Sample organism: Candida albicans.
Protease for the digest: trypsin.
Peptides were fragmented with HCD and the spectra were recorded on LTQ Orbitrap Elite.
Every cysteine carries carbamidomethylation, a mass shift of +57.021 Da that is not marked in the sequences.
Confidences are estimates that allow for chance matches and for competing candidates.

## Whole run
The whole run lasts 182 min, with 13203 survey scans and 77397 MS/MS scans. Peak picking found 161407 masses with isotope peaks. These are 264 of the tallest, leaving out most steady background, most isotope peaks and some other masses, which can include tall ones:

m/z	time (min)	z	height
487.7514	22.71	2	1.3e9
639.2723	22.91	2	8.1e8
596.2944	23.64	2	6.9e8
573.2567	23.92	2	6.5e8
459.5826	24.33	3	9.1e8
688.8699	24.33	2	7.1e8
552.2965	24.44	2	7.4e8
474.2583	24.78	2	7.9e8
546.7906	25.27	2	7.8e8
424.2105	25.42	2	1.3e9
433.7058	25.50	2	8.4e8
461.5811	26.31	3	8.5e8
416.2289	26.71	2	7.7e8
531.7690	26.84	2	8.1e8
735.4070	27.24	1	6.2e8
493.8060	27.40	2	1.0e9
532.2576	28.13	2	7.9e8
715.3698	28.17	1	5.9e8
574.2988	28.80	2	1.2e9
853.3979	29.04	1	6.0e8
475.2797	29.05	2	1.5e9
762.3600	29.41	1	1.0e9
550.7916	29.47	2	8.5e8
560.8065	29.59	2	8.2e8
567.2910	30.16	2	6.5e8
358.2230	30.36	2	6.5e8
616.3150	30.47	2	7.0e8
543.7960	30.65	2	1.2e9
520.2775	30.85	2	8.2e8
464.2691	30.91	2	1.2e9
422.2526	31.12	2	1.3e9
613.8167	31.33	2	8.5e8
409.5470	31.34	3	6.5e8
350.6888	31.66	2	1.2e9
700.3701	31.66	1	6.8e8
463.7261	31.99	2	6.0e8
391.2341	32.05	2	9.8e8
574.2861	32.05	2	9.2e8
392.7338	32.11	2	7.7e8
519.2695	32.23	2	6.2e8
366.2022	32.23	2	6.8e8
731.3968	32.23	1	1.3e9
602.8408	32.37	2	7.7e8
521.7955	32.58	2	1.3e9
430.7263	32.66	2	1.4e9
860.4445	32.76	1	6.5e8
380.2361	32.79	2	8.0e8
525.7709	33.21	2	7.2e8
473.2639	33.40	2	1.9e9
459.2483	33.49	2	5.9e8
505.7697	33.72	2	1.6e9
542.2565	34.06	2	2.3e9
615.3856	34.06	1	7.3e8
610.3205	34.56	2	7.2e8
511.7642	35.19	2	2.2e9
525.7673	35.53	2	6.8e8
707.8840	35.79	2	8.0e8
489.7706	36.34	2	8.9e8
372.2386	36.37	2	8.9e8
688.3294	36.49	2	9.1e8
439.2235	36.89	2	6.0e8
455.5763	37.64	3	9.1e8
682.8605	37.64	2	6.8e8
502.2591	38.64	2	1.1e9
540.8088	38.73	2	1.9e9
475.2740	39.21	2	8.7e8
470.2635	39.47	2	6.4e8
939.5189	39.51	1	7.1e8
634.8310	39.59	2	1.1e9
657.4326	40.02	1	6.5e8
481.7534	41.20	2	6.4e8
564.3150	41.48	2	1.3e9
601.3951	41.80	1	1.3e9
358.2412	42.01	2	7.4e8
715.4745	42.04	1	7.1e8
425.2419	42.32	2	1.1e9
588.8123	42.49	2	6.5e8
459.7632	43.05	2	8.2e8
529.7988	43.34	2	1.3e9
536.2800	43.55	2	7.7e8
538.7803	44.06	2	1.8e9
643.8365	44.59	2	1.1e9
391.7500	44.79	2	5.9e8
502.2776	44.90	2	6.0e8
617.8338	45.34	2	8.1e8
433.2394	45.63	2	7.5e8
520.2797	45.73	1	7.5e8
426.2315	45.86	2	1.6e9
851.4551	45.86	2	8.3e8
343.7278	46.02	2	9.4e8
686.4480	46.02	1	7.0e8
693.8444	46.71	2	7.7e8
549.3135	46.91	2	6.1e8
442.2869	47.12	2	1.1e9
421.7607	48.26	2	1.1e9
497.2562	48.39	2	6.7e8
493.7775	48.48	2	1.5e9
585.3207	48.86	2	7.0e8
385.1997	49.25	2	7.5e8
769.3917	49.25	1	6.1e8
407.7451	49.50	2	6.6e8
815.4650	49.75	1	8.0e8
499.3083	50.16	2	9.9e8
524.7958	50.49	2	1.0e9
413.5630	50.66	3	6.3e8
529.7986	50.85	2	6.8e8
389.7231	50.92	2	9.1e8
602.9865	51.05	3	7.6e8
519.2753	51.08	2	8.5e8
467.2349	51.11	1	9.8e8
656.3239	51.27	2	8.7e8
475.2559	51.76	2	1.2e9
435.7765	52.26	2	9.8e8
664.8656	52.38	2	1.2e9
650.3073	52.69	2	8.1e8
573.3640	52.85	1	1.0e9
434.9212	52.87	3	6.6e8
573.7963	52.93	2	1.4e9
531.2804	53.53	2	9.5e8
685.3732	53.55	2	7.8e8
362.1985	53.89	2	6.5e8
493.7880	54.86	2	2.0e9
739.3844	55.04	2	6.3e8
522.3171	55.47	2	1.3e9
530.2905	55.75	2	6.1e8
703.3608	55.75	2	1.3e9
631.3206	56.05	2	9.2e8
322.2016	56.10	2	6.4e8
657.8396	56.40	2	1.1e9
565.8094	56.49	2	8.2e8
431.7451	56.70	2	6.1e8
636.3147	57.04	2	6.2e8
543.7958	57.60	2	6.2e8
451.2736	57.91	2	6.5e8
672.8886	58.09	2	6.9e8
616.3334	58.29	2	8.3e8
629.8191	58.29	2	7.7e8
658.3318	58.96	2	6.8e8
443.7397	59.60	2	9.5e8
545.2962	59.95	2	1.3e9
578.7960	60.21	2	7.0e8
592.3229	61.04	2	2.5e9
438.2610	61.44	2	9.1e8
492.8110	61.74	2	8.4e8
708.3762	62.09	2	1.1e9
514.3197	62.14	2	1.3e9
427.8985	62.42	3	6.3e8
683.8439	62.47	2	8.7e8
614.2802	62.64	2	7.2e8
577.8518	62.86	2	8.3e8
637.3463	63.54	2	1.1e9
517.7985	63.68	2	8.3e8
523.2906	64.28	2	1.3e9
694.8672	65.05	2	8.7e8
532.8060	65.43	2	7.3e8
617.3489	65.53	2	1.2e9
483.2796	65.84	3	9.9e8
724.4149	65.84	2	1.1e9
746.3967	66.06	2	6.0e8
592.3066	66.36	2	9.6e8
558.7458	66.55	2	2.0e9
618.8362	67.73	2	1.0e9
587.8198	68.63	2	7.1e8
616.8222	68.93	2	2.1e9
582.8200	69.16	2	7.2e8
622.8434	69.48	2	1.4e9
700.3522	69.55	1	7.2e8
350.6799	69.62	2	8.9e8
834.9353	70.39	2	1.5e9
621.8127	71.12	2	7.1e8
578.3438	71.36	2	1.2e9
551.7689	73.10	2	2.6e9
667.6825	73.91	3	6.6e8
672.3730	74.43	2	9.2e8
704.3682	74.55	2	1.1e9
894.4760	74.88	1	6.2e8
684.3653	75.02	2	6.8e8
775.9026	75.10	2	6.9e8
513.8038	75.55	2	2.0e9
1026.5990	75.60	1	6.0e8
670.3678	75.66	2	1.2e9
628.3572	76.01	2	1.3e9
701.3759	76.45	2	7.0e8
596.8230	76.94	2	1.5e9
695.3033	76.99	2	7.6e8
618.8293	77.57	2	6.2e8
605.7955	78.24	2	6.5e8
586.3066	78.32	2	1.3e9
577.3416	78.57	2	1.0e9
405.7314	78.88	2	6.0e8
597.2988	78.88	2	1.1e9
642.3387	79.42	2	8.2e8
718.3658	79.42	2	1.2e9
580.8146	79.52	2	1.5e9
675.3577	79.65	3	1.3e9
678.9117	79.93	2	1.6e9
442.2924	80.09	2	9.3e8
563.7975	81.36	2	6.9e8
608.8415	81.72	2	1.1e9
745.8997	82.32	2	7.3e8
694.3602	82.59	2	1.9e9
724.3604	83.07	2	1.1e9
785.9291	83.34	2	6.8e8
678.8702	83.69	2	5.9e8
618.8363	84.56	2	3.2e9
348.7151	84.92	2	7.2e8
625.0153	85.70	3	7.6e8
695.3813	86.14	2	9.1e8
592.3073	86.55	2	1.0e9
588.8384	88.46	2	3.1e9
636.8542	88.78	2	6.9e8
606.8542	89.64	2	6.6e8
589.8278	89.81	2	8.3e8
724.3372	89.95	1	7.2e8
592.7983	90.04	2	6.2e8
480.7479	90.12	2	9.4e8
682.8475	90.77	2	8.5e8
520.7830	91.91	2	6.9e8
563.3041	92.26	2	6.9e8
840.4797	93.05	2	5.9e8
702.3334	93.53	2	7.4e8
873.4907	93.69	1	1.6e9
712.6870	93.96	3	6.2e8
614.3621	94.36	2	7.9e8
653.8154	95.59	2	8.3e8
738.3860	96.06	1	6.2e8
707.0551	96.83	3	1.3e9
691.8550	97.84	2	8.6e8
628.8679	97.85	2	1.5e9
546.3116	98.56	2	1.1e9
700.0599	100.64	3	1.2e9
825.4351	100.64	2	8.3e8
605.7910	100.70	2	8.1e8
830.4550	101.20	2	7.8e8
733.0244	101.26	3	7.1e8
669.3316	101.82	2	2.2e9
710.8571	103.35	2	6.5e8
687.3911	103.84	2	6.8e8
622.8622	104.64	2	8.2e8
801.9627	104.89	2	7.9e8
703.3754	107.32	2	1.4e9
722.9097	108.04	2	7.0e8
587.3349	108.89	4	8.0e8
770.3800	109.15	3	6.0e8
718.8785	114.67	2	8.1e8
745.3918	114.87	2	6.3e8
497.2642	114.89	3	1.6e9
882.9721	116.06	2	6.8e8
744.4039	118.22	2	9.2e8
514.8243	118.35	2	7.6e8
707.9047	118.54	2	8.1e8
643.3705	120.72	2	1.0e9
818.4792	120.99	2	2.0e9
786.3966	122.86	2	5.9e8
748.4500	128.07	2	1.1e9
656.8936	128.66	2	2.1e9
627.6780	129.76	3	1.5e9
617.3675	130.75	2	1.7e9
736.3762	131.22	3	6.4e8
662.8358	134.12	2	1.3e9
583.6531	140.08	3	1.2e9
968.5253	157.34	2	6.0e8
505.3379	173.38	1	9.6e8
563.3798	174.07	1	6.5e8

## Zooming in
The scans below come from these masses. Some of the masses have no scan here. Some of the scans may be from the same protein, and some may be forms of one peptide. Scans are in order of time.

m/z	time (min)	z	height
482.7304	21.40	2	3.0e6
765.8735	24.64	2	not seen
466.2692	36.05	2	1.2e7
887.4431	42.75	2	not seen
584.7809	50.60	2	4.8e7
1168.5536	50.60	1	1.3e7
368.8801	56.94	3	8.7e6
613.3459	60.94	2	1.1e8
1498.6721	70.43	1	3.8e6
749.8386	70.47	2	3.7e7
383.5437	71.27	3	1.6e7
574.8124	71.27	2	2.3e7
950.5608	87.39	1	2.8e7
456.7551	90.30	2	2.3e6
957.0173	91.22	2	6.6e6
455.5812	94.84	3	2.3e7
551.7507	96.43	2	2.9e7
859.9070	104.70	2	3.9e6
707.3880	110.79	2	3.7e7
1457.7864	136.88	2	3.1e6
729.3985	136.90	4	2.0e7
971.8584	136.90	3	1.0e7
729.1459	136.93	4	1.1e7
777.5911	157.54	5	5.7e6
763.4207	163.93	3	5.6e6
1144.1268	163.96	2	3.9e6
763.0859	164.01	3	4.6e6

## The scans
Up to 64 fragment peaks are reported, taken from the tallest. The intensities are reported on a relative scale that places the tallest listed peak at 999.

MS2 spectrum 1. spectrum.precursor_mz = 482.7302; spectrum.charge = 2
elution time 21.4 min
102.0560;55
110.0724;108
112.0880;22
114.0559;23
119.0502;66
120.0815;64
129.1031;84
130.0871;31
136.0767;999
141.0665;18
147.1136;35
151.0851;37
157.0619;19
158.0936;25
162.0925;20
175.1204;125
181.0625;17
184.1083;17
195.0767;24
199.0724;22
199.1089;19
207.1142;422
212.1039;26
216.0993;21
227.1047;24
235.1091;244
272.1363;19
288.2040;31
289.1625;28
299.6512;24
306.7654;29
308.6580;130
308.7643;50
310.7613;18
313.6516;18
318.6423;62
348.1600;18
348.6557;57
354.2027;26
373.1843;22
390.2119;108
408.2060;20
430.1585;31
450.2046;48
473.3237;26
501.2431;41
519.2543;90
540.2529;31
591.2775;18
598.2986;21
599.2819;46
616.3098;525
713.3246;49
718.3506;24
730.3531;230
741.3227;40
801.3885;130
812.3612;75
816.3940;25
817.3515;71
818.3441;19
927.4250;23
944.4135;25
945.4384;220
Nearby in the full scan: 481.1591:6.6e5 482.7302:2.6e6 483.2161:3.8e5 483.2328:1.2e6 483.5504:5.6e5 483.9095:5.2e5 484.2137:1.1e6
Fragment assignments: y1+ = 175.1204, y2+ = 289.1625, y3+ = 390.2119, y4+ = 519.2543, y5+ = 616.3098, y5++ = 308.6580, y6+ = 730.3531, y7+ = 801.3885, b2+ = 235.1091, y1-NH3+ = 158.0936, y2-NH3+ = 272.1363, y3-NH3+ = 373.1843, y4-H2O+ = 501.2431, y5-H2O+ = 598.2986, y5-NH3+ = 599.2819, y5-H2O++ = 299.6512, y6-NH3+ = 713.3246, a2+ = 207.1142, internal NP-CO = 184.1083, internal PE-CO = 199.1089, internal NP = 212.1039, internal TN = 216.0993, internal PE = 227.1047, immonium E = 102.0560, immonium R-NH3 = 112.0880, immonium Y = 136.0767
Peptide call: YANPETNR 99%
Source protein: Bifunctional glycerol-3-phosphate/glycerone-phosphate O-acyltransferase (SCT1, A0A1D8PJ38)

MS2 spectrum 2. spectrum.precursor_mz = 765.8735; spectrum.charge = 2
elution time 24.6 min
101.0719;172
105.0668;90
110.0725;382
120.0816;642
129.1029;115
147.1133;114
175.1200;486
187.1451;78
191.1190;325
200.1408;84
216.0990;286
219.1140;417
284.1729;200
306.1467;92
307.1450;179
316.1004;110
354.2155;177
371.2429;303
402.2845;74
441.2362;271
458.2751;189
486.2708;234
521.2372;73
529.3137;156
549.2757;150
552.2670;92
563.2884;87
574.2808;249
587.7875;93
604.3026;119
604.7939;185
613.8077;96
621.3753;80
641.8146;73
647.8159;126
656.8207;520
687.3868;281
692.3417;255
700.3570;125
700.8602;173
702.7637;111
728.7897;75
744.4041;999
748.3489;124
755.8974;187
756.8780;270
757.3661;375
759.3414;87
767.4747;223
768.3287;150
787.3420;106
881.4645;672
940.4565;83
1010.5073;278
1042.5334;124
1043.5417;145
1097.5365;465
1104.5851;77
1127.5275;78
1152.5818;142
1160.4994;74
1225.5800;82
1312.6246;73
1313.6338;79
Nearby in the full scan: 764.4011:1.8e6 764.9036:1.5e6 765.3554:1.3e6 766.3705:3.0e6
Fragment assignments: y1+ = 175.1200, y3+ = 371.2429, y4+ = 458.2751, y5+ = 529.3137, y7+ = 687.3868, y8+ = 744.4041, y9+ = 881.4645, y9++ = 441.2362, y10+ = 1010.5073, y11+ = 1097.5365, y11++ = 549.2757, y13+ = 1312.6246, y13++ = 656.8207, y14++ = 692.3417, b2+ = 219.1140, b3+ = 306.1467, b5+ = 521.2372, b7+ = 787.3420, b12+ = 1160.4994, y3-NH3+ = 354.2155, y12-H2O++ = 604.3026, y12-NH3++ = 604.7939, y13-H2O++ = 647.8159, a2+ = 191.1190, a7+ = 759.3414, p-NH3++ = 757.3661, internal SQ = 216.0990, immonium Q = 101.0719, immonium H = 110.0725, immonium F = 120.0816, y13+ iso1 = 1313.6338
Peptide call: FASQSEHGGTASPVR 99%
Source protein: Bifunctional glycerol-3-phosphate/glycerone-phosphate O-acyltransferase (SCT1, A0A1D8PJ38)

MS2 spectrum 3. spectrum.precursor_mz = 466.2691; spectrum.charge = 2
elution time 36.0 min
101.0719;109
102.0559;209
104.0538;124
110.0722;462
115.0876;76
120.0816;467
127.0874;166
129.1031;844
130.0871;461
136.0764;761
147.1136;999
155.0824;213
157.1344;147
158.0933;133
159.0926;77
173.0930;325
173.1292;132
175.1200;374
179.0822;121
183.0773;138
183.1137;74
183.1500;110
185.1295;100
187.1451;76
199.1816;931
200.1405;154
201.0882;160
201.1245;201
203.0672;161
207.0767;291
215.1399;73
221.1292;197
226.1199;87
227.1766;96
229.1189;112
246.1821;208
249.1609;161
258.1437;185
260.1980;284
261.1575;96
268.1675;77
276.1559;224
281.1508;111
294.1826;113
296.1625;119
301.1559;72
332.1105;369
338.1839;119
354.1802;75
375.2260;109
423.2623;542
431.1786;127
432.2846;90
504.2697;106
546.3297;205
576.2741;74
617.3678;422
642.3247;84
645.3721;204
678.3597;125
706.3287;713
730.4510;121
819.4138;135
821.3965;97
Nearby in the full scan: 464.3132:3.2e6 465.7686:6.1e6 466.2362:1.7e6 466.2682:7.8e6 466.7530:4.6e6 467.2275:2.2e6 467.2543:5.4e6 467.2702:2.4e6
Fragment assignments: y1+ = 147.1136, y2+ = 246.1821, y4+ = 432.2846, y5+ = 546.3297, y6+ = 617.3678, y7+ = 730.4510, b2+ = 201.0882, y1-H2O+ = 129.1031, y1-NH3+ = 130.0871, b2-H2O+ = 183.0773, b3-H2O+ = 296.1625, a1+ = 102.0559, a2+ = 173.0930
Peptide call: EALANSVVK picked at isotope +1 99%
Source protein: Bifunctional glycerol-3-phosphate/glycerone-phosphate O-acyltransferase (SCT1, A0A1D8PJ38)

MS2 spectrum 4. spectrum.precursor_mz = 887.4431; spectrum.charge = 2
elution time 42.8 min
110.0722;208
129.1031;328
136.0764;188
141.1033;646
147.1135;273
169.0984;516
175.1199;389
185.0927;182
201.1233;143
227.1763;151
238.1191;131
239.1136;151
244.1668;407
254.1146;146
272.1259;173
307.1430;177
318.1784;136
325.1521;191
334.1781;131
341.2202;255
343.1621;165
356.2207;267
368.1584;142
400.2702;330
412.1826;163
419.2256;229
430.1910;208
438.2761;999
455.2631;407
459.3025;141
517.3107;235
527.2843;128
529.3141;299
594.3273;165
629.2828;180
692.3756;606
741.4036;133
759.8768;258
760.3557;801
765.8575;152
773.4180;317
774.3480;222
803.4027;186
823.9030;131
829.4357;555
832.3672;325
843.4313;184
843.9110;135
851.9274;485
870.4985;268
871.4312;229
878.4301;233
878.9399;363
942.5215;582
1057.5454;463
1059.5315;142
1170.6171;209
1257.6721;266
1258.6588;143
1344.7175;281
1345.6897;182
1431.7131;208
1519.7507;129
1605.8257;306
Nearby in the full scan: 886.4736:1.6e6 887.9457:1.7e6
Fragment assignments: y1+ = 147.1135, y2+ = 244.1668, y3+ = 400.2702, y4+ = 529.3141, y5+ = 692.3756, y6+ = 829.4357, y7+ = 942.5215, y8+ = 1057.5454, y9+ = 1170.6171, y10+ = 1257.6721, y11+ = 1344.7175, y12+ = 1431.7131, y13++ = 759.8768, y14++ = 803.4027, y15++ = 851.9274, b2+ = 169.0984, b4+ = 343.1621, b5+ = 430.1910, b9+ = 832.3672, b14++ = 765.8575, y1-H2O+ = 129.1031, b3-H2O+ = 238.1191, b4-H2O+ = 325.1521, b5-H2O+ = 412.1826, a2+ = 141.1033, p-H2O++ = 878.4301, p-NH3++ = 878.9399, internal PS = 185.0927, internal SL = 201.1233, internal PSS-H2O = 254.1146, internal PSS = 272.1259, immonium H = 110.0722, immonium Y = 136.0764
Peptide call: APSSSSSLDLHYERPK 99%
Source protein: Bifunctional glycerol-3-phosphate/glycerone-phosphate O-acyltransferase (SCT1, A0A1D8PJ38)

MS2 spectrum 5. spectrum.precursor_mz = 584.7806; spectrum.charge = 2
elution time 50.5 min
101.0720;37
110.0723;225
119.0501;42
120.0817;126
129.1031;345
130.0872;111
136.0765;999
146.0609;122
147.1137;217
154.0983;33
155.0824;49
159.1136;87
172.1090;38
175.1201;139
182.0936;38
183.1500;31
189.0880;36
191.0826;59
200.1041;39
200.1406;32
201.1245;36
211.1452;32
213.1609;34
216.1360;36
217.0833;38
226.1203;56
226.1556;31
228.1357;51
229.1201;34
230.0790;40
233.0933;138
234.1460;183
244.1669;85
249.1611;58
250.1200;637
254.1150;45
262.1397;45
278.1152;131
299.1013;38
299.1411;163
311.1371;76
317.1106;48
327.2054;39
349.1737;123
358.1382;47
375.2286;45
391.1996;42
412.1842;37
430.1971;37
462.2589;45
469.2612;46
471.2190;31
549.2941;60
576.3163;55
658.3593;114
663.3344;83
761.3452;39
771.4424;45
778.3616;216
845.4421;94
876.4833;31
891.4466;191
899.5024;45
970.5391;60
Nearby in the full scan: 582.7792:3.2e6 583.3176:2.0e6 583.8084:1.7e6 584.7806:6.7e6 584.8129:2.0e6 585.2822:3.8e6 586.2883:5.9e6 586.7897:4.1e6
Fragment assignments: y1+ = 147.1137, y2+ = 234.1460, y3+ = 349.1737, y4+ = 462.2589, y5+ = 549.2941, y6+ = 663.3344, y7+ = 778.3616, y8+ = 891.4466, b2+ = 278.1152, b3+ = 391.1996, y1-H2O+ = 129.1031, y1-NH3+ = 130.0872, y2-H2O+ = 216.1360, a2+ = 250.1200, internal SL = 201.1245, internal ID = 229.1201, internal DN = 230.0790, internal DNS-H2O = 299.1013, internal DNS = 317.1106, internal IDNS = 430.1971, immonium Y = 136.0765
Peptide call: NYIDNSLDSK 99%
Source protein: Cytochrome c oxidase assembly factor 6 (CAALFM_CR10280WA, A0A1D8PU62)

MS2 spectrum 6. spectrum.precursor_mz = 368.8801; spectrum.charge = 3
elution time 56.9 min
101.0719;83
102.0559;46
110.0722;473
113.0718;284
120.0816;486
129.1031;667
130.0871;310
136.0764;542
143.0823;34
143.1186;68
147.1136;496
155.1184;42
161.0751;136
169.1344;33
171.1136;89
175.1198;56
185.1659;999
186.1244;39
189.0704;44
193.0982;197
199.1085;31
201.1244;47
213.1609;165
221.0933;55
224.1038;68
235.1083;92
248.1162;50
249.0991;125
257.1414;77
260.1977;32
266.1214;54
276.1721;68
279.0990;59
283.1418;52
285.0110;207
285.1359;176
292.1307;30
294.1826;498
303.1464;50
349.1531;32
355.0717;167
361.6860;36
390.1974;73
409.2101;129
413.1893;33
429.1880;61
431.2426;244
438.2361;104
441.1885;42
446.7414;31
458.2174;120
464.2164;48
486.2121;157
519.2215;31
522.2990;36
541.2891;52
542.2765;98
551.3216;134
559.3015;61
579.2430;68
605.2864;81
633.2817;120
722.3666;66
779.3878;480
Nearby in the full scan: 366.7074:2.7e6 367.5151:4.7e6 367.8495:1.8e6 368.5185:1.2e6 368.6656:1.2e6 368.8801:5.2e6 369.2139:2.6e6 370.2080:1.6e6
Fragment assignments: y1+ = 147.1136, y2+ = 294.1826, y3+ = 431.2426, y4+ = 559.3015, y5+ = 722.3666, y5++ = 361.6860, y6+ = 779.3878, y6++ = 390.1974, y7++ = 446.7414, b2+ = 213.1609, y1-H2O+ = 129.1031, y1-NH3+ = 130.0871, y2-H2O+ = 276.1721, y4-H2O+ = 541.2891, y4-NH3+ = 542.2765, a2+ = 185.1659, internal IG-CO = 143.1186, internal IG = 171.1136, internal GY-CO = 193.0982, internal GY = 221.0933, internal HF-CO = 257.1414, internal HF = 285.1359, internal YQ = 292.1307, internal GYQ = 349.1531, internal YQH = 429.1880, internal GYQH = 486.2121, immonium Q = 101.0719, immonium H = 110.0722, immonium F = 120.0816, immonium Y = 136.0764
Peptide call: LVIGYQHFK 99%
Source protein: Bifunctional glycerol-3-phosphate/glycerone-phosphate O-acyltransferase (SCT1, A0A1D8PJ38)

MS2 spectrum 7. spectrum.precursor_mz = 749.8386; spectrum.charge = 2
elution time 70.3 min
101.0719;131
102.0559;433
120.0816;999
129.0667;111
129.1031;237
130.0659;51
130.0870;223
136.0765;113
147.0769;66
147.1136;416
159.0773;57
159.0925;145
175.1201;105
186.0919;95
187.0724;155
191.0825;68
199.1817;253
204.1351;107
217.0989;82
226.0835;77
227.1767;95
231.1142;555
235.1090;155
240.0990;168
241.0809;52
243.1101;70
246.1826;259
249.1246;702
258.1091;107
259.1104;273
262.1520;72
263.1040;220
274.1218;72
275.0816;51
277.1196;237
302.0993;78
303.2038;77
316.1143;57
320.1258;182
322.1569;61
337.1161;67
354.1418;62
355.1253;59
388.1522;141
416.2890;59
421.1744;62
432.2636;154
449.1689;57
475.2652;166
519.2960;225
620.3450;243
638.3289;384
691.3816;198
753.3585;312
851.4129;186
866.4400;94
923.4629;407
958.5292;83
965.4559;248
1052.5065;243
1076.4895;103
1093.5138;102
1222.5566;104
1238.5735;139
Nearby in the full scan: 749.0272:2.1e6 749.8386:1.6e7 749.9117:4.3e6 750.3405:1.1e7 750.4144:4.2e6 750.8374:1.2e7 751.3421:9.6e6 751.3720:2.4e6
Fragment assignments: y1+ = 147.1136, y2+ = 246.1826, y3+ = 432.2636, y4+ = 519.2960, y5+ = 620.3450, y6+ = 691.3816, y7+ = 851.4129, y8+ = 965.4559, y9+ = 1093.5138, y10+ = 1222.5566, b2+ = 277.1196, y1-H2O+ = 129.1031, y1-NH3+ = 130.0870, y9-NH3+ = 1076.4895, b2-H2O+ = 259.1104, b3-H2O+ = 388.1522, a1+ = 102.0559, a2+ = 249.1246, internal EQ-H2O = 240.0990, internal QN = 243.1101, internal EQ = 258.1091, internal SW = 274.1218, internal NC = 275.0816, immonium Q = 101.0719, immonium F = 120.0816, immonium W = 159.0925
Peptide call: EFEQNCATSWVK 99%
Source protein: Cytochrome c oxidase assembly factor 6 (CAALFM_CR10280WA, A0A1D8PU62)
Probable co-eluting peptide: FDGEEGLDYGGVSR (2+), giving y1+ = 175.1201, y2+ = 262.1520, b2+ = 263.1040, b3+ = 320.1258, b4+ = 449.1689, y5+ = 475.2652, y6+ = 638.3289, y7+ = 753.3585, y8+ = 866.4400, y9+ = 923.4629, y10+ = 1052.5065, y12+ = 1238.5735

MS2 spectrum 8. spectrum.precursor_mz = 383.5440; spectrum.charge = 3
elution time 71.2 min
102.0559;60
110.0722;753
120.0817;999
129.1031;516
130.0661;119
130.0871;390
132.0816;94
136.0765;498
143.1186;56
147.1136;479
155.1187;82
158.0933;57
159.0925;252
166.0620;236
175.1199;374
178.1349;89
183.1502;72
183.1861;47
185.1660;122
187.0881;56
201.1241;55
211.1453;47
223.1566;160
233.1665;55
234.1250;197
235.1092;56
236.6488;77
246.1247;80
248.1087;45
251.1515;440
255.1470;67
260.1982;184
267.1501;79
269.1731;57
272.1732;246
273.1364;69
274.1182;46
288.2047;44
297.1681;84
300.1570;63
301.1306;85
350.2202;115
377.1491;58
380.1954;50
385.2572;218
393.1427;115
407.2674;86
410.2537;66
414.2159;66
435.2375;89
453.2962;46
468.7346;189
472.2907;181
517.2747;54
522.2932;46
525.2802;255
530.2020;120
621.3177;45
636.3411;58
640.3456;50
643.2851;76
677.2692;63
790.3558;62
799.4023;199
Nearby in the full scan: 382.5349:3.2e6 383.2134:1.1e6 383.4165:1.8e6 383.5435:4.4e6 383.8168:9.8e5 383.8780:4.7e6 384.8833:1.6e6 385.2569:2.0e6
Fragment assignments: y1+ = 147.1136, y2+ = 260.1982, y3+ = 407.2674, y4+ = 522.2932, y5+ = 636.3411, y6+ = 799.4023, y7++ = 468.7346, y8++ = 525.2802, b3+ = 350.2202, y1-H2O+ = 129.1031, y1-NH3+ = 130.0871, a2+ = 185.1660, internal LH-CO = 223.1566, internal LH = 251.1515, internal HY-CO = 273.1364, internal HY = 301.1306, internal NDF = 377.1491, internal YND = 393.1427, internal LHY = 414.2159, internal HYND = 530.2020, immonium H = 110.0722, immonium F = 120.0817, immonium Y = 136.0765
Peptide call: VLHYNDFLK 99%
Source protein: Bifunctional glycerol-3-phosphate/glycerone-phosphate O-acyltransferase (SCT1, A0A1D8PJ38)

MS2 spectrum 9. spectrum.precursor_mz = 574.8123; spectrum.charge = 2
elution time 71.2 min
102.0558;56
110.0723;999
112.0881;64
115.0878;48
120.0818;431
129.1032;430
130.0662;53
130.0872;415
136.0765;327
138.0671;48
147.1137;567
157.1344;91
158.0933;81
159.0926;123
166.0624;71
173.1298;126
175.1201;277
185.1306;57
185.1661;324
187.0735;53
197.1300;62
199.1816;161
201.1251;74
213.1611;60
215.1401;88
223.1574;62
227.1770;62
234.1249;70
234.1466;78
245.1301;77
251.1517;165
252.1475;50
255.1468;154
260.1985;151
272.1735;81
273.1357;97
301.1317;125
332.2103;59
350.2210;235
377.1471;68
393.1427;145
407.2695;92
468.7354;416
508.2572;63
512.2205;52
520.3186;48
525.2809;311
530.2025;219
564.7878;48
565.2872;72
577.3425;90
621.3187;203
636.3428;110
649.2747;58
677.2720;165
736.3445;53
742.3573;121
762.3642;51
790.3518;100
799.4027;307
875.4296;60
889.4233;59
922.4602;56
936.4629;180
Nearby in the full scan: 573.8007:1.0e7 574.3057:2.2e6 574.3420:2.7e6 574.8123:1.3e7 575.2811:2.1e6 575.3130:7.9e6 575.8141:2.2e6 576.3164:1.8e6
The same neutral mass as scan 8, at another charge and at about the same time. The peaks in common include scan 8's b3+, y1+, y2+, y3+, y5+, y6+, y7++ and y8++.
Fragment assignments: y1+ = 147.1137, y2+ = 260.1985, y3+ = 407.2695, y5+ = 636.3428, y6+ = 799.4027, y7+ = 936.4629, y7++ = 468.7354, y8++ = 525.2809, b2+ = 213.1611, b3+ = 350.2210, b6+ = 742.3573, b7+ = 889.4233, y1-H2O+ = 129.1032, y1-NH3+ = 130.0872, b3-H2O+ = 332.2103, a2+ = 185.1661, internal LH-CO = 223.1574, internal LH = 251.1517, internal HY-CO = 273.1357, internal HY = 301.1317, internal NDF = 377.1471, internal YND = 393.1427, internal HYND = 530.2025, immonium H = 110.0723, immonium F = 120.0818, immonium Y = 136.0765
Peptide call: VLHYNDFLK 99%
Source protein: Bifunctional glycerol-3-phosphate/glycerone-phosphate O-acyltransferase (SCT1, A0A1D8PJ38)

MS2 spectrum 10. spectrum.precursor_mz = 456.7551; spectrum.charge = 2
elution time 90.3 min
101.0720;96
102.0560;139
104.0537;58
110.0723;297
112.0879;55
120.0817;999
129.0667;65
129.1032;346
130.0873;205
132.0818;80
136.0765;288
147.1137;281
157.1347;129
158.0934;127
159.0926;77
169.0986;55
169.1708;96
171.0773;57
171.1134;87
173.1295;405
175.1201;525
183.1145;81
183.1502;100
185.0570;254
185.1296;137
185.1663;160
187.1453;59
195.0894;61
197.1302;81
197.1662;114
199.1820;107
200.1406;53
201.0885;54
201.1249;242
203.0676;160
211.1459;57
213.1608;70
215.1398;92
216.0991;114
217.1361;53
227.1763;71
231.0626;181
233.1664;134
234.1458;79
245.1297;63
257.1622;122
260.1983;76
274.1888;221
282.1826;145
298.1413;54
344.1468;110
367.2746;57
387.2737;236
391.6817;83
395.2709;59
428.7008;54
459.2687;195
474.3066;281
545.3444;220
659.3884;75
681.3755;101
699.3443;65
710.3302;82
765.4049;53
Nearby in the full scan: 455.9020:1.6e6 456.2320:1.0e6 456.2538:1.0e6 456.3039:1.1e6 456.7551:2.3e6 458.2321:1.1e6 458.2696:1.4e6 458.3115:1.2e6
Fragment assignments: nothing assigned
Peptide call: no reliable match
Part of the spectrum fits: DDLFNTNASIVR (3+), giving y1+ = 175.1201, b2+ = 231.0626, y2+ = 274.1888, b3+ = 344.1468, y3+ = 387.2737, y4+ = 474.3066, y5+ = 545.3444, y6+ = 659.3884

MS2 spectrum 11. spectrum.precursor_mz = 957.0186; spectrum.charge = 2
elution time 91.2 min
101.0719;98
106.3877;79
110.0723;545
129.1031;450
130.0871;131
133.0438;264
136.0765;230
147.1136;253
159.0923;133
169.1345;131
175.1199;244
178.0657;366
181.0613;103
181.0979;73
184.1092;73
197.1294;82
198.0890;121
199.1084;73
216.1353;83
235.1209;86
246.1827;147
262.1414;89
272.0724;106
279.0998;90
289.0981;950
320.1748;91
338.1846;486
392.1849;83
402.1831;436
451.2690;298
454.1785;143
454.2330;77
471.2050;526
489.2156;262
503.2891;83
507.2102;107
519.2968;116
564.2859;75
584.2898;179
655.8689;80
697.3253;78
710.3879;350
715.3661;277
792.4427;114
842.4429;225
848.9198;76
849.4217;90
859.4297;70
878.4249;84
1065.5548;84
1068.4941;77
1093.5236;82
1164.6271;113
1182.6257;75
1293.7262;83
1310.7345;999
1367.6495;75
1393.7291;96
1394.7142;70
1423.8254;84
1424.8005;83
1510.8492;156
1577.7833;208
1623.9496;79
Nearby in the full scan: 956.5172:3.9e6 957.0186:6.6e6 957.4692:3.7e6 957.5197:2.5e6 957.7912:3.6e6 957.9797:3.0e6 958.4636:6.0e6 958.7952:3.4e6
Fragment assignments: y1+ = 147.1136, y2+ = 246.1827, y4+ = 519.2968, y11+ = 1310.7345, y11++ = 655.8689, y12+ = 1423.8254, y13+ = 1510.8492, b2+ = 289.0981, b3+ = 402.1831, b4+ = 489.2156, b12+ = 1393.7291, y1-H2O+ = 129.1031, y1-NH3+ = 130.0871, b2-NH3+ = 272.0724, b4-H2O+ = 471.2050, b5-H2O+ = 584.2898, a1+ = 133.0438, internal PV-CO = 169.1345, internal PV = 197.1294, immonium Q = 101.0719
Peptide call: CQLSIPVVRPQDCLVK picked at isotope +1 99%
Source protein: Bifunctional glycerol-3-phosphate/glycerone-phosphate O-acyltransferase (SCT1, A0A1D8PJ38)

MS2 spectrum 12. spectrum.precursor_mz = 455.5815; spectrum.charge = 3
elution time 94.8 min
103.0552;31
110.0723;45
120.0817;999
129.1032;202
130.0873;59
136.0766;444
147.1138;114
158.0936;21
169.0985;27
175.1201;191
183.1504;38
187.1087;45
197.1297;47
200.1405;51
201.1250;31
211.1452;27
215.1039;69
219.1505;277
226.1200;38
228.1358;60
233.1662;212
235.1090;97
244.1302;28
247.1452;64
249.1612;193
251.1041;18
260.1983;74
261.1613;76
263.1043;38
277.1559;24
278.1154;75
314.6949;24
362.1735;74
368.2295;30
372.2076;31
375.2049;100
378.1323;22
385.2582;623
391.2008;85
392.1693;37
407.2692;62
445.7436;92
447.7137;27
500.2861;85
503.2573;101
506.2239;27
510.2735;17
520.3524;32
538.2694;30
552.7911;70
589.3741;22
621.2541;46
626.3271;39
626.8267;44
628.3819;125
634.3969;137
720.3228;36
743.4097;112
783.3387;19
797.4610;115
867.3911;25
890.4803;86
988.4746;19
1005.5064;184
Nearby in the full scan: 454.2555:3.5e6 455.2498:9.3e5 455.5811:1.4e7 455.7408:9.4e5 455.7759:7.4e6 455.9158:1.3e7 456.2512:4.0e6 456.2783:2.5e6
Fragment assignments: y1+ = 175.1201, y3+ = 385.2582, y4+ = 500.2861, y5+ = 628.3819, y5++ = 314.6949, y6+ = 743.4097, y6++ = 372.2076, y7+ = 890.4803, y7++ = 445.7436, y8+ = 1005.5064, y8++ = 503.2573, y9++ = 552.7911, y10++ = 626.3271, b2+ = 261.1613, y1-NH3+ = 158.0936, y3-NH3+ = 368.2295, y8-NH3+ = 988.4746, a2+ = 233.1662, internal PL-CO = 183.1504, internal VD-CO = 187.1087, internal PL = 211.1452, internal VD = 215.1039, internal FV-CO = 219.1505, internal DF-CO = 235.1090, internal DK = 244.1302, internal FV = 247.1452, internal DF = 263.1043, internal FVD = 362.1735, internal DFD = 378.1323, internal FDK = 391.2008, internal DFDK = 506.2239, immonium F = 120.0817, y10++ iso1 = 626.8267
Peptide call: IFVDFDKDPLR 99%
Source protein: Bifunctional glycerol-3-phosphate/glycerone-phosphate O-acyltransferase (SCT1, A0A1D8PJ38)

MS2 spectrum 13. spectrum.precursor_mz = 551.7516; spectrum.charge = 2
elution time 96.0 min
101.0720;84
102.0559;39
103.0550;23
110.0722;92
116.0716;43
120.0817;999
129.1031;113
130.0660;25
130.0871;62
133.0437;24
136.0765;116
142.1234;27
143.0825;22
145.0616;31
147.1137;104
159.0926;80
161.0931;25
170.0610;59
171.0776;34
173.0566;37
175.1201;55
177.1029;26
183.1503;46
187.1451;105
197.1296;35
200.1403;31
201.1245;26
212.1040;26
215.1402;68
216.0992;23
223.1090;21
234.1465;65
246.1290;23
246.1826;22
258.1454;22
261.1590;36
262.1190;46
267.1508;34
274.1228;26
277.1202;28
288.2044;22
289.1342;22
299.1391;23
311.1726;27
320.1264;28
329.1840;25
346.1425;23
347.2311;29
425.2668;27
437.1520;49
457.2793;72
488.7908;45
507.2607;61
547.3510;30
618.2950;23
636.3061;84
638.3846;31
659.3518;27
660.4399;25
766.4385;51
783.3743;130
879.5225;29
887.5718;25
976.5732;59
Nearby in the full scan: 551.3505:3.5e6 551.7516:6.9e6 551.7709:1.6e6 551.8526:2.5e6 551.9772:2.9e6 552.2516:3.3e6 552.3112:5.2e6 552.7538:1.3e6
Fragment assignments: y1+ = 147.1137, y2+ = 234.1465, y3+ = 347.2311, y4+ = 507.2607, y5+ = 636.3061, y6+ = 783.3743, b2+ = 173.0566, b3+ = 320.1264, y1-H2O+ = 129.1031, y1-NH3+ = 130.0871, y5-H2O+ = 618.2950, a2+ = 145.0616, internal LS = 201.1245, internal CL-CO = 246.1290, internal CL = 274.1228, internal FE = 277.1202, internal FEC = 437.1520, immonium E = 102.0559, immonium F = 120.0817, immonium C(cam) = 133.0437
Peptide call: DGFFECLSK 99%
Source protein: Cytochrome c oxidase assembly factor 6 (CAALFM_CR10280WA, A0A1D8PU62)
Probable co-eluting peptide: STQTIFPLQNVHIR (3+), giving y1+ = 175.1201, y2+ = 288.2044, y3+ = 425.2668, y6+ = 766.4385, y7+ = 879.5225, y8+ = 976.5732

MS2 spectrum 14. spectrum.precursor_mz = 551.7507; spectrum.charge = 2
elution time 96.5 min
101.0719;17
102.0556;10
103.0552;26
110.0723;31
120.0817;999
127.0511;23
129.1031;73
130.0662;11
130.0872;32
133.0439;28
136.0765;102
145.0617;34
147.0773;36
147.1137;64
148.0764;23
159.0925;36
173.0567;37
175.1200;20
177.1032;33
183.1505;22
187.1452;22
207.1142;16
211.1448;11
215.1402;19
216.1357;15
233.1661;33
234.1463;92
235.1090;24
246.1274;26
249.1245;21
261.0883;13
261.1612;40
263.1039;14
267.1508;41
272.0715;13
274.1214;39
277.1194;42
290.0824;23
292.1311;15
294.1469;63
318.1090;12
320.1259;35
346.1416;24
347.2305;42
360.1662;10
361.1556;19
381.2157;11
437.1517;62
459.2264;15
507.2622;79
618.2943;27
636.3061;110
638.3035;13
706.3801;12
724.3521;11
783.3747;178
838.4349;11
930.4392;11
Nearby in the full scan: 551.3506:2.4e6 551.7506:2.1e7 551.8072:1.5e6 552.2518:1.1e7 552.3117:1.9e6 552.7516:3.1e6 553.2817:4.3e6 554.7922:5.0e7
The same precursor as scan 13. Shared peaks include that scan's b2+, b3+, y1+, y2+, y3+, y4+, y5+ and y6+.
Fragment assignments: y1+ = 147.1137, y2+ = 234.1463, y3+ = 347.2305, y4+ = 507.2622, y5+ = 636.3061, y6+ = 783.3747, y7+ = 930.4392, b2+ = 173.0567, b3+ = 320.1259, y1-H2O+ = 129.1031, y1-NH3+ = 130.0872, y2-H2O+ = 216.1357, y5-H2O+ = 618.2943, a2+ = 145.0617, a3+ = 292.1311, internal CL-CO = 246.1274, internal FE-CO = 249.1245, internal EC-H2O = 272.0715, internal CL = 274.1214, internal FE = 277.1194, internal EC = 290.0824, internal CLS = 361.1556, internal FEC = 437.1517, immonium E = 102.0556, immonium F = 120.0817, immonium C(cam) = 133.0439
Peptide call: DGFFECLSK 99%
Source protein: Cytochrome c oxidase assembly factor 6 (CAALFM_CR10280WA, A0A1D8PU62)

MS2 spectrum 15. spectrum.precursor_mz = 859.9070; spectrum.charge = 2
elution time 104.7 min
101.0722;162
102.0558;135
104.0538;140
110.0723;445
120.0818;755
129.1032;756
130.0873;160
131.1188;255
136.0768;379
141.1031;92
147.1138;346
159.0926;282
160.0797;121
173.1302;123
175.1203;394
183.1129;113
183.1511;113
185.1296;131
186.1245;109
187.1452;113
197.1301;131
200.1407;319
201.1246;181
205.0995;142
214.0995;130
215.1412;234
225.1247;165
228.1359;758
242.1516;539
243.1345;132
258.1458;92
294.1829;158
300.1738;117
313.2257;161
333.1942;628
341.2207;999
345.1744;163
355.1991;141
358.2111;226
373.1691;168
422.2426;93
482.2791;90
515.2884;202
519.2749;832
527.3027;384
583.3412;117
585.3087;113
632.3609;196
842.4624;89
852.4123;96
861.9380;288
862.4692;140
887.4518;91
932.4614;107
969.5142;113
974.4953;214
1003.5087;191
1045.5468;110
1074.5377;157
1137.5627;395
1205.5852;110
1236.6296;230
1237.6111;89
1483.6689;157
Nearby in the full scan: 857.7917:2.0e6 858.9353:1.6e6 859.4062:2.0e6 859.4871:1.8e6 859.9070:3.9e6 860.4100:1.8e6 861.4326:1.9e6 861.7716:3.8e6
Fragment assignments: nothing assigned
Peptide call: none found

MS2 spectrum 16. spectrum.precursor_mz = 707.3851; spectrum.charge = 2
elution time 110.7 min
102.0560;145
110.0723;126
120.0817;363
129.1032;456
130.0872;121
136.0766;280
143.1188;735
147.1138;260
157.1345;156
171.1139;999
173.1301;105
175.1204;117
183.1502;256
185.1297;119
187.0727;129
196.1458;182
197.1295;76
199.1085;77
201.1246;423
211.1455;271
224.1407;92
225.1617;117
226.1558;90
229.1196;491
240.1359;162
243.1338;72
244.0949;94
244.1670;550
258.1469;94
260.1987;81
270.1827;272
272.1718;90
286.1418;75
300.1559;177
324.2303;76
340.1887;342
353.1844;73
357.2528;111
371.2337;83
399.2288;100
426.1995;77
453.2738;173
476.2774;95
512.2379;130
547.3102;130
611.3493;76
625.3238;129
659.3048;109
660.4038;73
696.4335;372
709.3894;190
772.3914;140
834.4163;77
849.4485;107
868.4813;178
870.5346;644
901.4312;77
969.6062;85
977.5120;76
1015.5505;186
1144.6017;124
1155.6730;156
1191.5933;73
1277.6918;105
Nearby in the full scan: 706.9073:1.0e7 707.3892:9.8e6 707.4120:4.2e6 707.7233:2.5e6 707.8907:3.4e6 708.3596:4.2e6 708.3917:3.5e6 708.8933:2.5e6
Fragment assignments: y1+ = 147.1138, y2+ = 244.1670, y3+ = 357.2528, y6+ = 696.4335, y8+ = 868.4813, y9+ = 1015.5505, y10+ = 1144.6017, b2+ = 171.1139, b3+ = 270.1827, b4+ = 399.2288, y1-H2O+ = 129.1032, y1-NH3+ = 130.0872, y2-H2O+ = 226.1558, a2+ = 143.1188, a4+ = 371.2337, internal PIE = 340.1887, internal PIEI = 453.2738, immonium E = 102.0560, immonium F = 120.0817
Peptide call: AVVEFGDPIEIPK 90%
Source protein: Bifunctional glycerol-3-phosphate/glycerone-phosphate O-acyltransferase (SCT1, A0A1D8PJ38)
Probable co-eluting peptide: GSIGEVPIIASELK (2+), giving b3+ = 258.1469, y2+ = 260.1987, y4+ = 476.2774, y5+ = 547.3102, y8+ = 870.5346, y9+ = 969.6062, y11+ = 1155.6730

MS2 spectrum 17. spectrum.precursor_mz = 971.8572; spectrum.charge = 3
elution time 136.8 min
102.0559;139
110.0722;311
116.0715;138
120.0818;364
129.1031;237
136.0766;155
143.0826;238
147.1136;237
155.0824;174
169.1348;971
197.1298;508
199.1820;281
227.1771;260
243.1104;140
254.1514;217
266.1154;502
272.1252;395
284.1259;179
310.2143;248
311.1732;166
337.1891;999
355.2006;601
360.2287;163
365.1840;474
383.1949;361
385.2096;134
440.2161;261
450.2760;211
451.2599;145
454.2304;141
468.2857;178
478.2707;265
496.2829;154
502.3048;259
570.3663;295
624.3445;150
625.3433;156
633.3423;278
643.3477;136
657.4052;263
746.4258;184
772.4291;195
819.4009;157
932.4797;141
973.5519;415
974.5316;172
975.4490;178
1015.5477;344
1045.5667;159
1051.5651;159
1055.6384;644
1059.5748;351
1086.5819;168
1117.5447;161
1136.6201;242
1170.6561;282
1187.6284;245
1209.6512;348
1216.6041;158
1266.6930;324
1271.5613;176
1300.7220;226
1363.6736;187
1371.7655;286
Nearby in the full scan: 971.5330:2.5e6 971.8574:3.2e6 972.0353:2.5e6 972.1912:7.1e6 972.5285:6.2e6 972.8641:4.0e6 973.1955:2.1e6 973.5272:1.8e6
Fragment assignments: y1+ = 147.1136, y4+ = 502.3048, y5+ = 633.3423, y6+ = 746.4258, y9+ = 1055.6384, y10+ = 1170.6561, y17++ = 1015.5477, y19++ = 1086.5819, y21++ = 1209.6512, b3+ = 284.1259, b4+ = 383.1949, b5+ = 496.2829, b6+ = 643.3477, y1-H2O+ = 129.1031, b3-H2O+ = 266.1154, b4-H2O+ = 365.1840, b5-H2O+ = 478.2707, b6-H2O+ = 625.3433, a1+ = 102.0559, a4+ = 355.2006, a5+ = 468.2857, internal GPV = 254.1514, internal PVI = 310.2143, internal VIF = 360.2287, immonium H = 110.0722, immonium F = 120.0818
Peptide call: EGPVIFVAAPHHNQFVDPVLLMNQIK 90%
Source protein: Bifunctional glycerol-3-phosphate/glycerone-phosphate O-acyltransferase (SCT1, A0A1D8PJ38)

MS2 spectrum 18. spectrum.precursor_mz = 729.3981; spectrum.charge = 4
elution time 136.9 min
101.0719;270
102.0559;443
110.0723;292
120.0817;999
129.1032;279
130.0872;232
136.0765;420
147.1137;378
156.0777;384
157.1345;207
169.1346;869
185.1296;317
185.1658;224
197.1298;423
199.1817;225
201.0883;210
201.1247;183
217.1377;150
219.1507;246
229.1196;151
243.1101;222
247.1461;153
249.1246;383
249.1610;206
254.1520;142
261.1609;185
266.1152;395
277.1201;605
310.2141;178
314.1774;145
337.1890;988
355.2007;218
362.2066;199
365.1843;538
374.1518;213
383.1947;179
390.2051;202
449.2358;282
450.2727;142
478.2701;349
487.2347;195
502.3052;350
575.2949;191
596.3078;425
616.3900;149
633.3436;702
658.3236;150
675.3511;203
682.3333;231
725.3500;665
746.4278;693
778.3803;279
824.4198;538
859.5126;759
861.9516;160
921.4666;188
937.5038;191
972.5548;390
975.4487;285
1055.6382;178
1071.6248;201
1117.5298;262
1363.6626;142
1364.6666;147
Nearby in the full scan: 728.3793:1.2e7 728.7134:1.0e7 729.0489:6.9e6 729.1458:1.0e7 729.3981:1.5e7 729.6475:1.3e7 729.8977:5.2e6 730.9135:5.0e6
Fragment assignments: y1+ = 147.1137, y4+ = 502.3052, y5+ = 633.3436, y6+ = 746.4278, y7+ = 859.5126, y9+ = 1055.6382, b4+ = 383.1947, y1-H2O+ = 129.1032, y1-NH3+ = 130.0872, b3-H2O+ = 266.1152, b4-H2O+ = 365.1843, b5-H2O+ = 478.2701, b17-NH3++ = 921.4666, a1+ = 102.0559, a4+ = 355.2007, internal GPV = 254.1520, internal PVI = 310.2141, internal MNQ = 374.1518, internal LMNQ = 487.2347, immonium Q = 101.0719, immonium H = 110.0723, immonium F = 120.0817
Peptide call: EGPVIFVAAPHHNQFVDPVLLMNQIK picked at isotope +1 85%
Source protein: Bifunctional glycerol-3-phosphate/glycerone-phosphate O-acyltransferase (SCT1, A0A1D8PJ38)

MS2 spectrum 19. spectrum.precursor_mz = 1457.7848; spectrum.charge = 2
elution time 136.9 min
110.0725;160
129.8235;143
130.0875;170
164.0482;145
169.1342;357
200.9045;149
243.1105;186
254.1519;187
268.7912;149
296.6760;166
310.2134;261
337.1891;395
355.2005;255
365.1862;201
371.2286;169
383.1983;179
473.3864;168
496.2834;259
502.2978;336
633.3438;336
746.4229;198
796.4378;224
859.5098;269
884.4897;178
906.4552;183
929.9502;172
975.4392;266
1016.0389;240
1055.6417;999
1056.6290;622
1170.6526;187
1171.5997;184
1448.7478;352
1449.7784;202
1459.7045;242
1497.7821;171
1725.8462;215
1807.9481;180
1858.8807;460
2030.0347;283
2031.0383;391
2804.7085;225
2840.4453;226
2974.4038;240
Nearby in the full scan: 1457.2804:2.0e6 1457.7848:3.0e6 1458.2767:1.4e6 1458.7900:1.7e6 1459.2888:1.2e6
Relative to scan 17, the neutral mass is about 1.01 Da heavier. The peaks in common include scan 17's b4+, b5+, y4+, y5+, y6+, y9+ and y10+. Shifted by that mass, divided by the ion's charge: scan 17's y17++ to 1016.0389.
Fragment assignments: y4+ = 502.2978, y5+ = 633.3438, y6+ = 746.4229, y7+ = 859.5098, y9+ = 1055.6417, y10+ = 1170.6526, y17+ = 2031.0383, y17++ = 1016.0389, b4+ = 383.1983, b5+ = 496.2834, b9+ = 884.4897, y1-NH3+ = 130.0875, y3-NH3+ = 371.2286, b4-H2O+ = 365.1862, a4+ = 355.2005, p-H2O++ = 1448.7478, internal NQ = 243.1105, internal GPV = 254.1519, internal PVI = 310.2134, immonium H = 110.0725
Peptide call: EGPVIFVAAPHHN(deam)QFVDPVLLMNQIK 60%; or EGPVIFVAAPHHNQFVDPVLLMNQIK picked at isotope +1 15%; or EGPVIFVAAPHHNQ(deam)FVDPVLLMNQIK 15%
Deamidation and a 13C precursor both add about 1 Da.
Source protein: Bifunctional glycerol-3-phosphate/glycerone-phosphate O-acyltransferase (SCT1, A0A1D8PJ38)

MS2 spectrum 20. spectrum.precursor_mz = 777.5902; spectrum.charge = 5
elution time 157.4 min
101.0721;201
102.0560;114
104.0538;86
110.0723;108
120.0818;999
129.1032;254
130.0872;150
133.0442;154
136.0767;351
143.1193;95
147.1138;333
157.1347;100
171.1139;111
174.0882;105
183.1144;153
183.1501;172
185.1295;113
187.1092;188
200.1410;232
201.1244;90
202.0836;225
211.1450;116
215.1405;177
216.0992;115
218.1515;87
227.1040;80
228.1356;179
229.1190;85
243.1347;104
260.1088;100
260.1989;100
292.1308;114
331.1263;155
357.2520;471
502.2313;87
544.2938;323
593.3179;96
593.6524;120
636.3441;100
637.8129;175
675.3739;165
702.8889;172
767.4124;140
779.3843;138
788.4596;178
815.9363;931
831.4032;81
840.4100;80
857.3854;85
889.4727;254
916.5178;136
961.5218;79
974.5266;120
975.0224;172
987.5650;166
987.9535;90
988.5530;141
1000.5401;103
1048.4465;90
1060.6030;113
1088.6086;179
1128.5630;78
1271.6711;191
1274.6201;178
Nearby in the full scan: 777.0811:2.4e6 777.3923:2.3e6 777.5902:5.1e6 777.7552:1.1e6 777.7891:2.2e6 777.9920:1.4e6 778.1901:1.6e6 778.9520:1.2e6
Fragment assignments: y1+ = 147.1138, y2+ = 260.1989, y3+ = 357.2520, y13++ = 702.8889, y14++ = 767.4124, y15++ = 815.9363, y15+++ = 544.2938, y16++ = 889.4727, y16+++ = 593.3179, y18++ = 974.5266, b2+ = 228.1356, y1-H2O+ = 129.1032, y1-NH3+ = 130.0872, b4-NH3+ = 502.2313, b17-NH3++ = 987.9535, a1+ = 101.0721, a2+ = 200.1410, internal IG-CO = 143.1193, internal IG = 171.1139, internal LP-CO = 183.1501, internal LD-CO = 201.1244, internal GGS = 202.0836, internal LP = 211.1450, internal PE = 227.1040, internal LD = 229.1190, internal QM = 260.1088, internal YQ = 292.1308, internal EGGS = 331.1263, immonium E = 102.0560, immonium M = 104.0538, immonium H = 110.0723, immonium F = 120.0818, immonium C(cam) = 133.0442, immonium Y = 136.0767, y16+++ iso1 = 593.6524, y18++ iso1 = 975.0224
Peptide call: QVYQMVFDHLLDDGCIGIFPEGGSHDRPDLLPLK picked at isotope +2 80%; or Q(deam)VYQMVFDHLLDDGCIGIFPEGGSHDRPDLLPLK picked at isotope +1 5%
Deamidation and a 13C precursor both add about 1 Da.
Source protein: Bifunctional glycerol-3-phosphate/glycerone-phosphate O-acyltransferase (SCT1, A0A1D8PJ38)

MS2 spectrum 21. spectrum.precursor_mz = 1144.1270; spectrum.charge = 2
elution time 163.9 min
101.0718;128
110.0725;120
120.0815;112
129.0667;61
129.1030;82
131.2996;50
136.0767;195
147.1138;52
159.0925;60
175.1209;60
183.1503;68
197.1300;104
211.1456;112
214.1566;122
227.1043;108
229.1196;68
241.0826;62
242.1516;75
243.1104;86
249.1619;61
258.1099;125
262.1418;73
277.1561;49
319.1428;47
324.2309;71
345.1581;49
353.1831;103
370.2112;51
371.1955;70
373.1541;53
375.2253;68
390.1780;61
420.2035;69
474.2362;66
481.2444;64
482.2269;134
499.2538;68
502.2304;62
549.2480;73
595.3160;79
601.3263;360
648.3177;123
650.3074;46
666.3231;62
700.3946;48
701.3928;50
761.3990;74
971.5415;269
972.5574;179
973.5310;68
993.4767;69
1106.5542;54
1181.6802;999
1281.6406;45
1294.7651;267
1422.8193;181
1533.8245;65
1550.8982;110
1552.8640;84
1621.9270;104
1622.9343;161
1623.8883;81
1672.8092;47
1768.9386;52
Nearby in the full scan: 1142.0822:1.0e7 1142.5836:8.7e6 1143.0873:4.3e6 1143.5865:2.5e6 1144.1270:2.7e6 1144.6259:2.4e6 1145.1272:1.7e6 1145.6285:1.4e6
Fragment assignments: y1+ = 175.1209, y3+ = 420.2035, y4+ = 549.2480, y5+ = 648.3177, y6+ = 761.3990, y8+ = 971.5415, y10+ = 1181.6802, y11+ = 1294.7651, y12+ = 1422.8193, y13+ = 1550.8982, y14+ = 1621.9270, b2+ = 277.1561, b6+ = 666.3231, b9+ = 993.4767, b10+ = 1106.5542, b5-NH3+ = 502.2304, a2+ = 249.1619, internal AG = 129.0667, internal LP-CO = 183.1503, internal LP = 211.1456, internal QL-CO = 214.1566, internal VE = 229.1196, internal QL = 242.1516, internal AGN = 243.1104, internal GNF = 319.1428, internal LPL = 324.2309, internal QQL = 370.2112, internal AGNF = 390.1780, immonium Q = 101.0718, immonium F = 120.0815, immonium Y = 136.0767, y14+ iso1 = 1622.9343
Peptide call: LYAGNFAQQLPLPLIVEMNR 99%
Source protein: Bifunctional glycerol-3-phosphate/glycerone-phosphate O-acyltransferase (SCT1, A0A1D8PJ38)

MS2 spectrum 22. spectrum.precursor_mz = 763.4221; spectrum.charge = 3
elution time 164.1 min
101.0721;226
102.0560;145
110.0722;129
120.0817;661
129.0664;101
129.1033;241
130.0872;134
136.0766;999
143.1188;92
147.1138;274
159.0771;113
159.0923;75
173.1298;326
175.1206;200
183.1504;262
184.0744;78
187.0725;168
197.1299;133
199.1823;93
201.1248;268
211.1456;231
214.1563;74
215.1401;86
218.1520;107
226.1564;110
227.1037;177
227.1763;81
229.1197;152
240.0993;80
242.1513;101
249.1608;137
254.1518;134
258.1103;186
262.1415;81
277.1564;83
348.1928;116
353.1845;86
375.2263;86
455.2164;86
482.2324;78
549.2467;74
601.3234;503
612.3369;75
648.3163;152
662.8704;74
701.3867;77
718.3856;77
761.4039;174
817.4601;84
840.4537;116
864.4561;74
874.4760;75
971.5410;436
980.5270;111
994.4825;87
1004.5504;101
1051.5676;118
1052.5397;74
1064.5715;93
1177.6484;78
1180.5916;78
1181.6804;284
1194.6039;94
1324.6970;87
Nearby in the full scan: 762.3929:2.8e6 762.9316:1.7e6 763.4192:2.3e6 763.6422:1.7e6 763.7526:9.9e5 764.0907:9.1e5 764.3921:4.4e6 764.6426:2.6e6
Fragment assignments: y1+ = 175.1206, y4+ = 549.2467, y5+ = 648.3163, y6+ = 761.4039, y7+ = 874.4760, y8+ = 971.5410, y10+ = 1181.6804, b2+ = 277.1564, b3+ = 348.1928, a2+ = 249.1608, immonium Q = 101.0721, immonium E = 102.0560, immonium F = 120.0817, immonium Y = 136.0766
Peptide call: LYAGNFAQQLPLPLIVEMNR picked at isotope +1 80%; or LYAGN(deam)FAQQLPLPLIVEMNR 5%
Deamidation and a 13C precursor both add about 1 Da.
Source protein: Bifunctional glycerol-3-phosphate/glycerone-phosphate O-acyltransferase (SCT1, A0A1D8PJ38)

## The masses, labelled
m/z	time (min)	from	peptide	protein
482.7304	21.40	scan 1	YANPETNR	SCT1
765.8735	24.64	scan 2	FASQSEHGGTASPVR	SCT1
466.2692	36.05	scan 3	EALANSVVK picked at isotope +1	SCT1
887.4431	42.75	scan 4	APSSSSSLDLHYERPK	SCT1
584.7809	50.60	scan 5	NYIDNSLDSK	Cytochrome c oxidase assembly factor 6 (A0A1D8PU62)
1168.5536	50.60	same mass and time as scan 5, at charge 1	NYIDNSLDSK	Cytochrome c oxidase assembly factor 6 (A0A1D8PU62)
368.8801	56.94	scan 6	LVIGYQHFK	SCT1
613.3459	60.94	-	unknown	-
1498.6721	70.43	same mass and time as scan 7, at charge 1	EFEQNCATSWVK	Cytochrome c oxidase assembly factor 6 (A0A1D8PU62)
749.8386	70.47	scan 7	EFEQNCATSWVK	Cytochrome c oxidase assembly factor 6 (A0A1D8PU62)
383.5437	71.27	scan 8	VLHYNDFLK	SCT1
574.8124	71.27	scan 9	VLHYNDFLK	SCT1
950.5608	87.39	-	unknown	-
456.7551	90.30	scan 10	unknown	-
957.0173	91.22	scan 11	CQLSIPVVRPQDCLVK picked at isotope +1	SCT1
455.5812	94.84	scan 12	IFVDFDKDPLR	SCT1
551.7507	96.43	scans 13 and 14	DGFFECLSK	Cytochrome c oxidase assembly factor 6 (A0A1D8PU62)
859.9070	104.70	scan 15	unknown	-
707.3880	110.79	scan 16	AVVEFGDPIEIPK	SCT1
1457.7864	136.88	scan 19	EGPVIFVAAPHHN(deam)QFVDPVLLMNQIK (uncertain)	SCT1
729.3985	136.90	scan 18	EGPVIFVAAPHHNQFVDPVLLMNQIK picked at isotope +1	SCT1
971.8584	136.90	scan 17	EGPVIFVAAPHHNQFVDPVLLMNQIK	SCT1
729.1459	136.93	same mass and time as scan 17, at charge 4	EGPVIFVAAPHHNQFVDPVLLMNQIK	SCT1
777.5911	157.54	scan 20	QVYQMVFDHLLDDGCIGIFPEGGSHDRPDLLPLK picked at isotope +2 (uncertain)	SCT1
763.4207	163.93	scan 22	LYAGNFAQQLPLPLIVEMNR picked at isotope +1 (uncertain)	SCT1
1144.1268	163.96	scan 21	LYAGNFAQQLPLPLIVEMNR	SCT1
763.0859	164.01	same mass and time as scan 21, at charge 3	LYAGNFAQQLPLPLIVEMNR	SCT1

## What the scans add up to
- Scans 1, 2, 3, 4, 6, 8, 9, 11, 12, 16, 17, 18, 19, 20, 21 and 22: 12 peptides of Bifunctional glycerol-3-phosphate/glycerone-phosphate O-acyltransferase (SCT1, A0A1D8PJ38). These scans cover residues 2-17, 53-78, 105-120, 125-135, 205-238, 276-288, 294-301, 337-356, 358-366, 378-386, 449-457 and 710-724 of its 770 residues.
- Scans 5, 7, 13 and 14: 3 peptides of Cytochrome c oxidase assembly factor 6 (CAALFM_CR10280WA, A0A1D8PU62). These scans cover residues 28-46 and 61-72 of its 108 residues.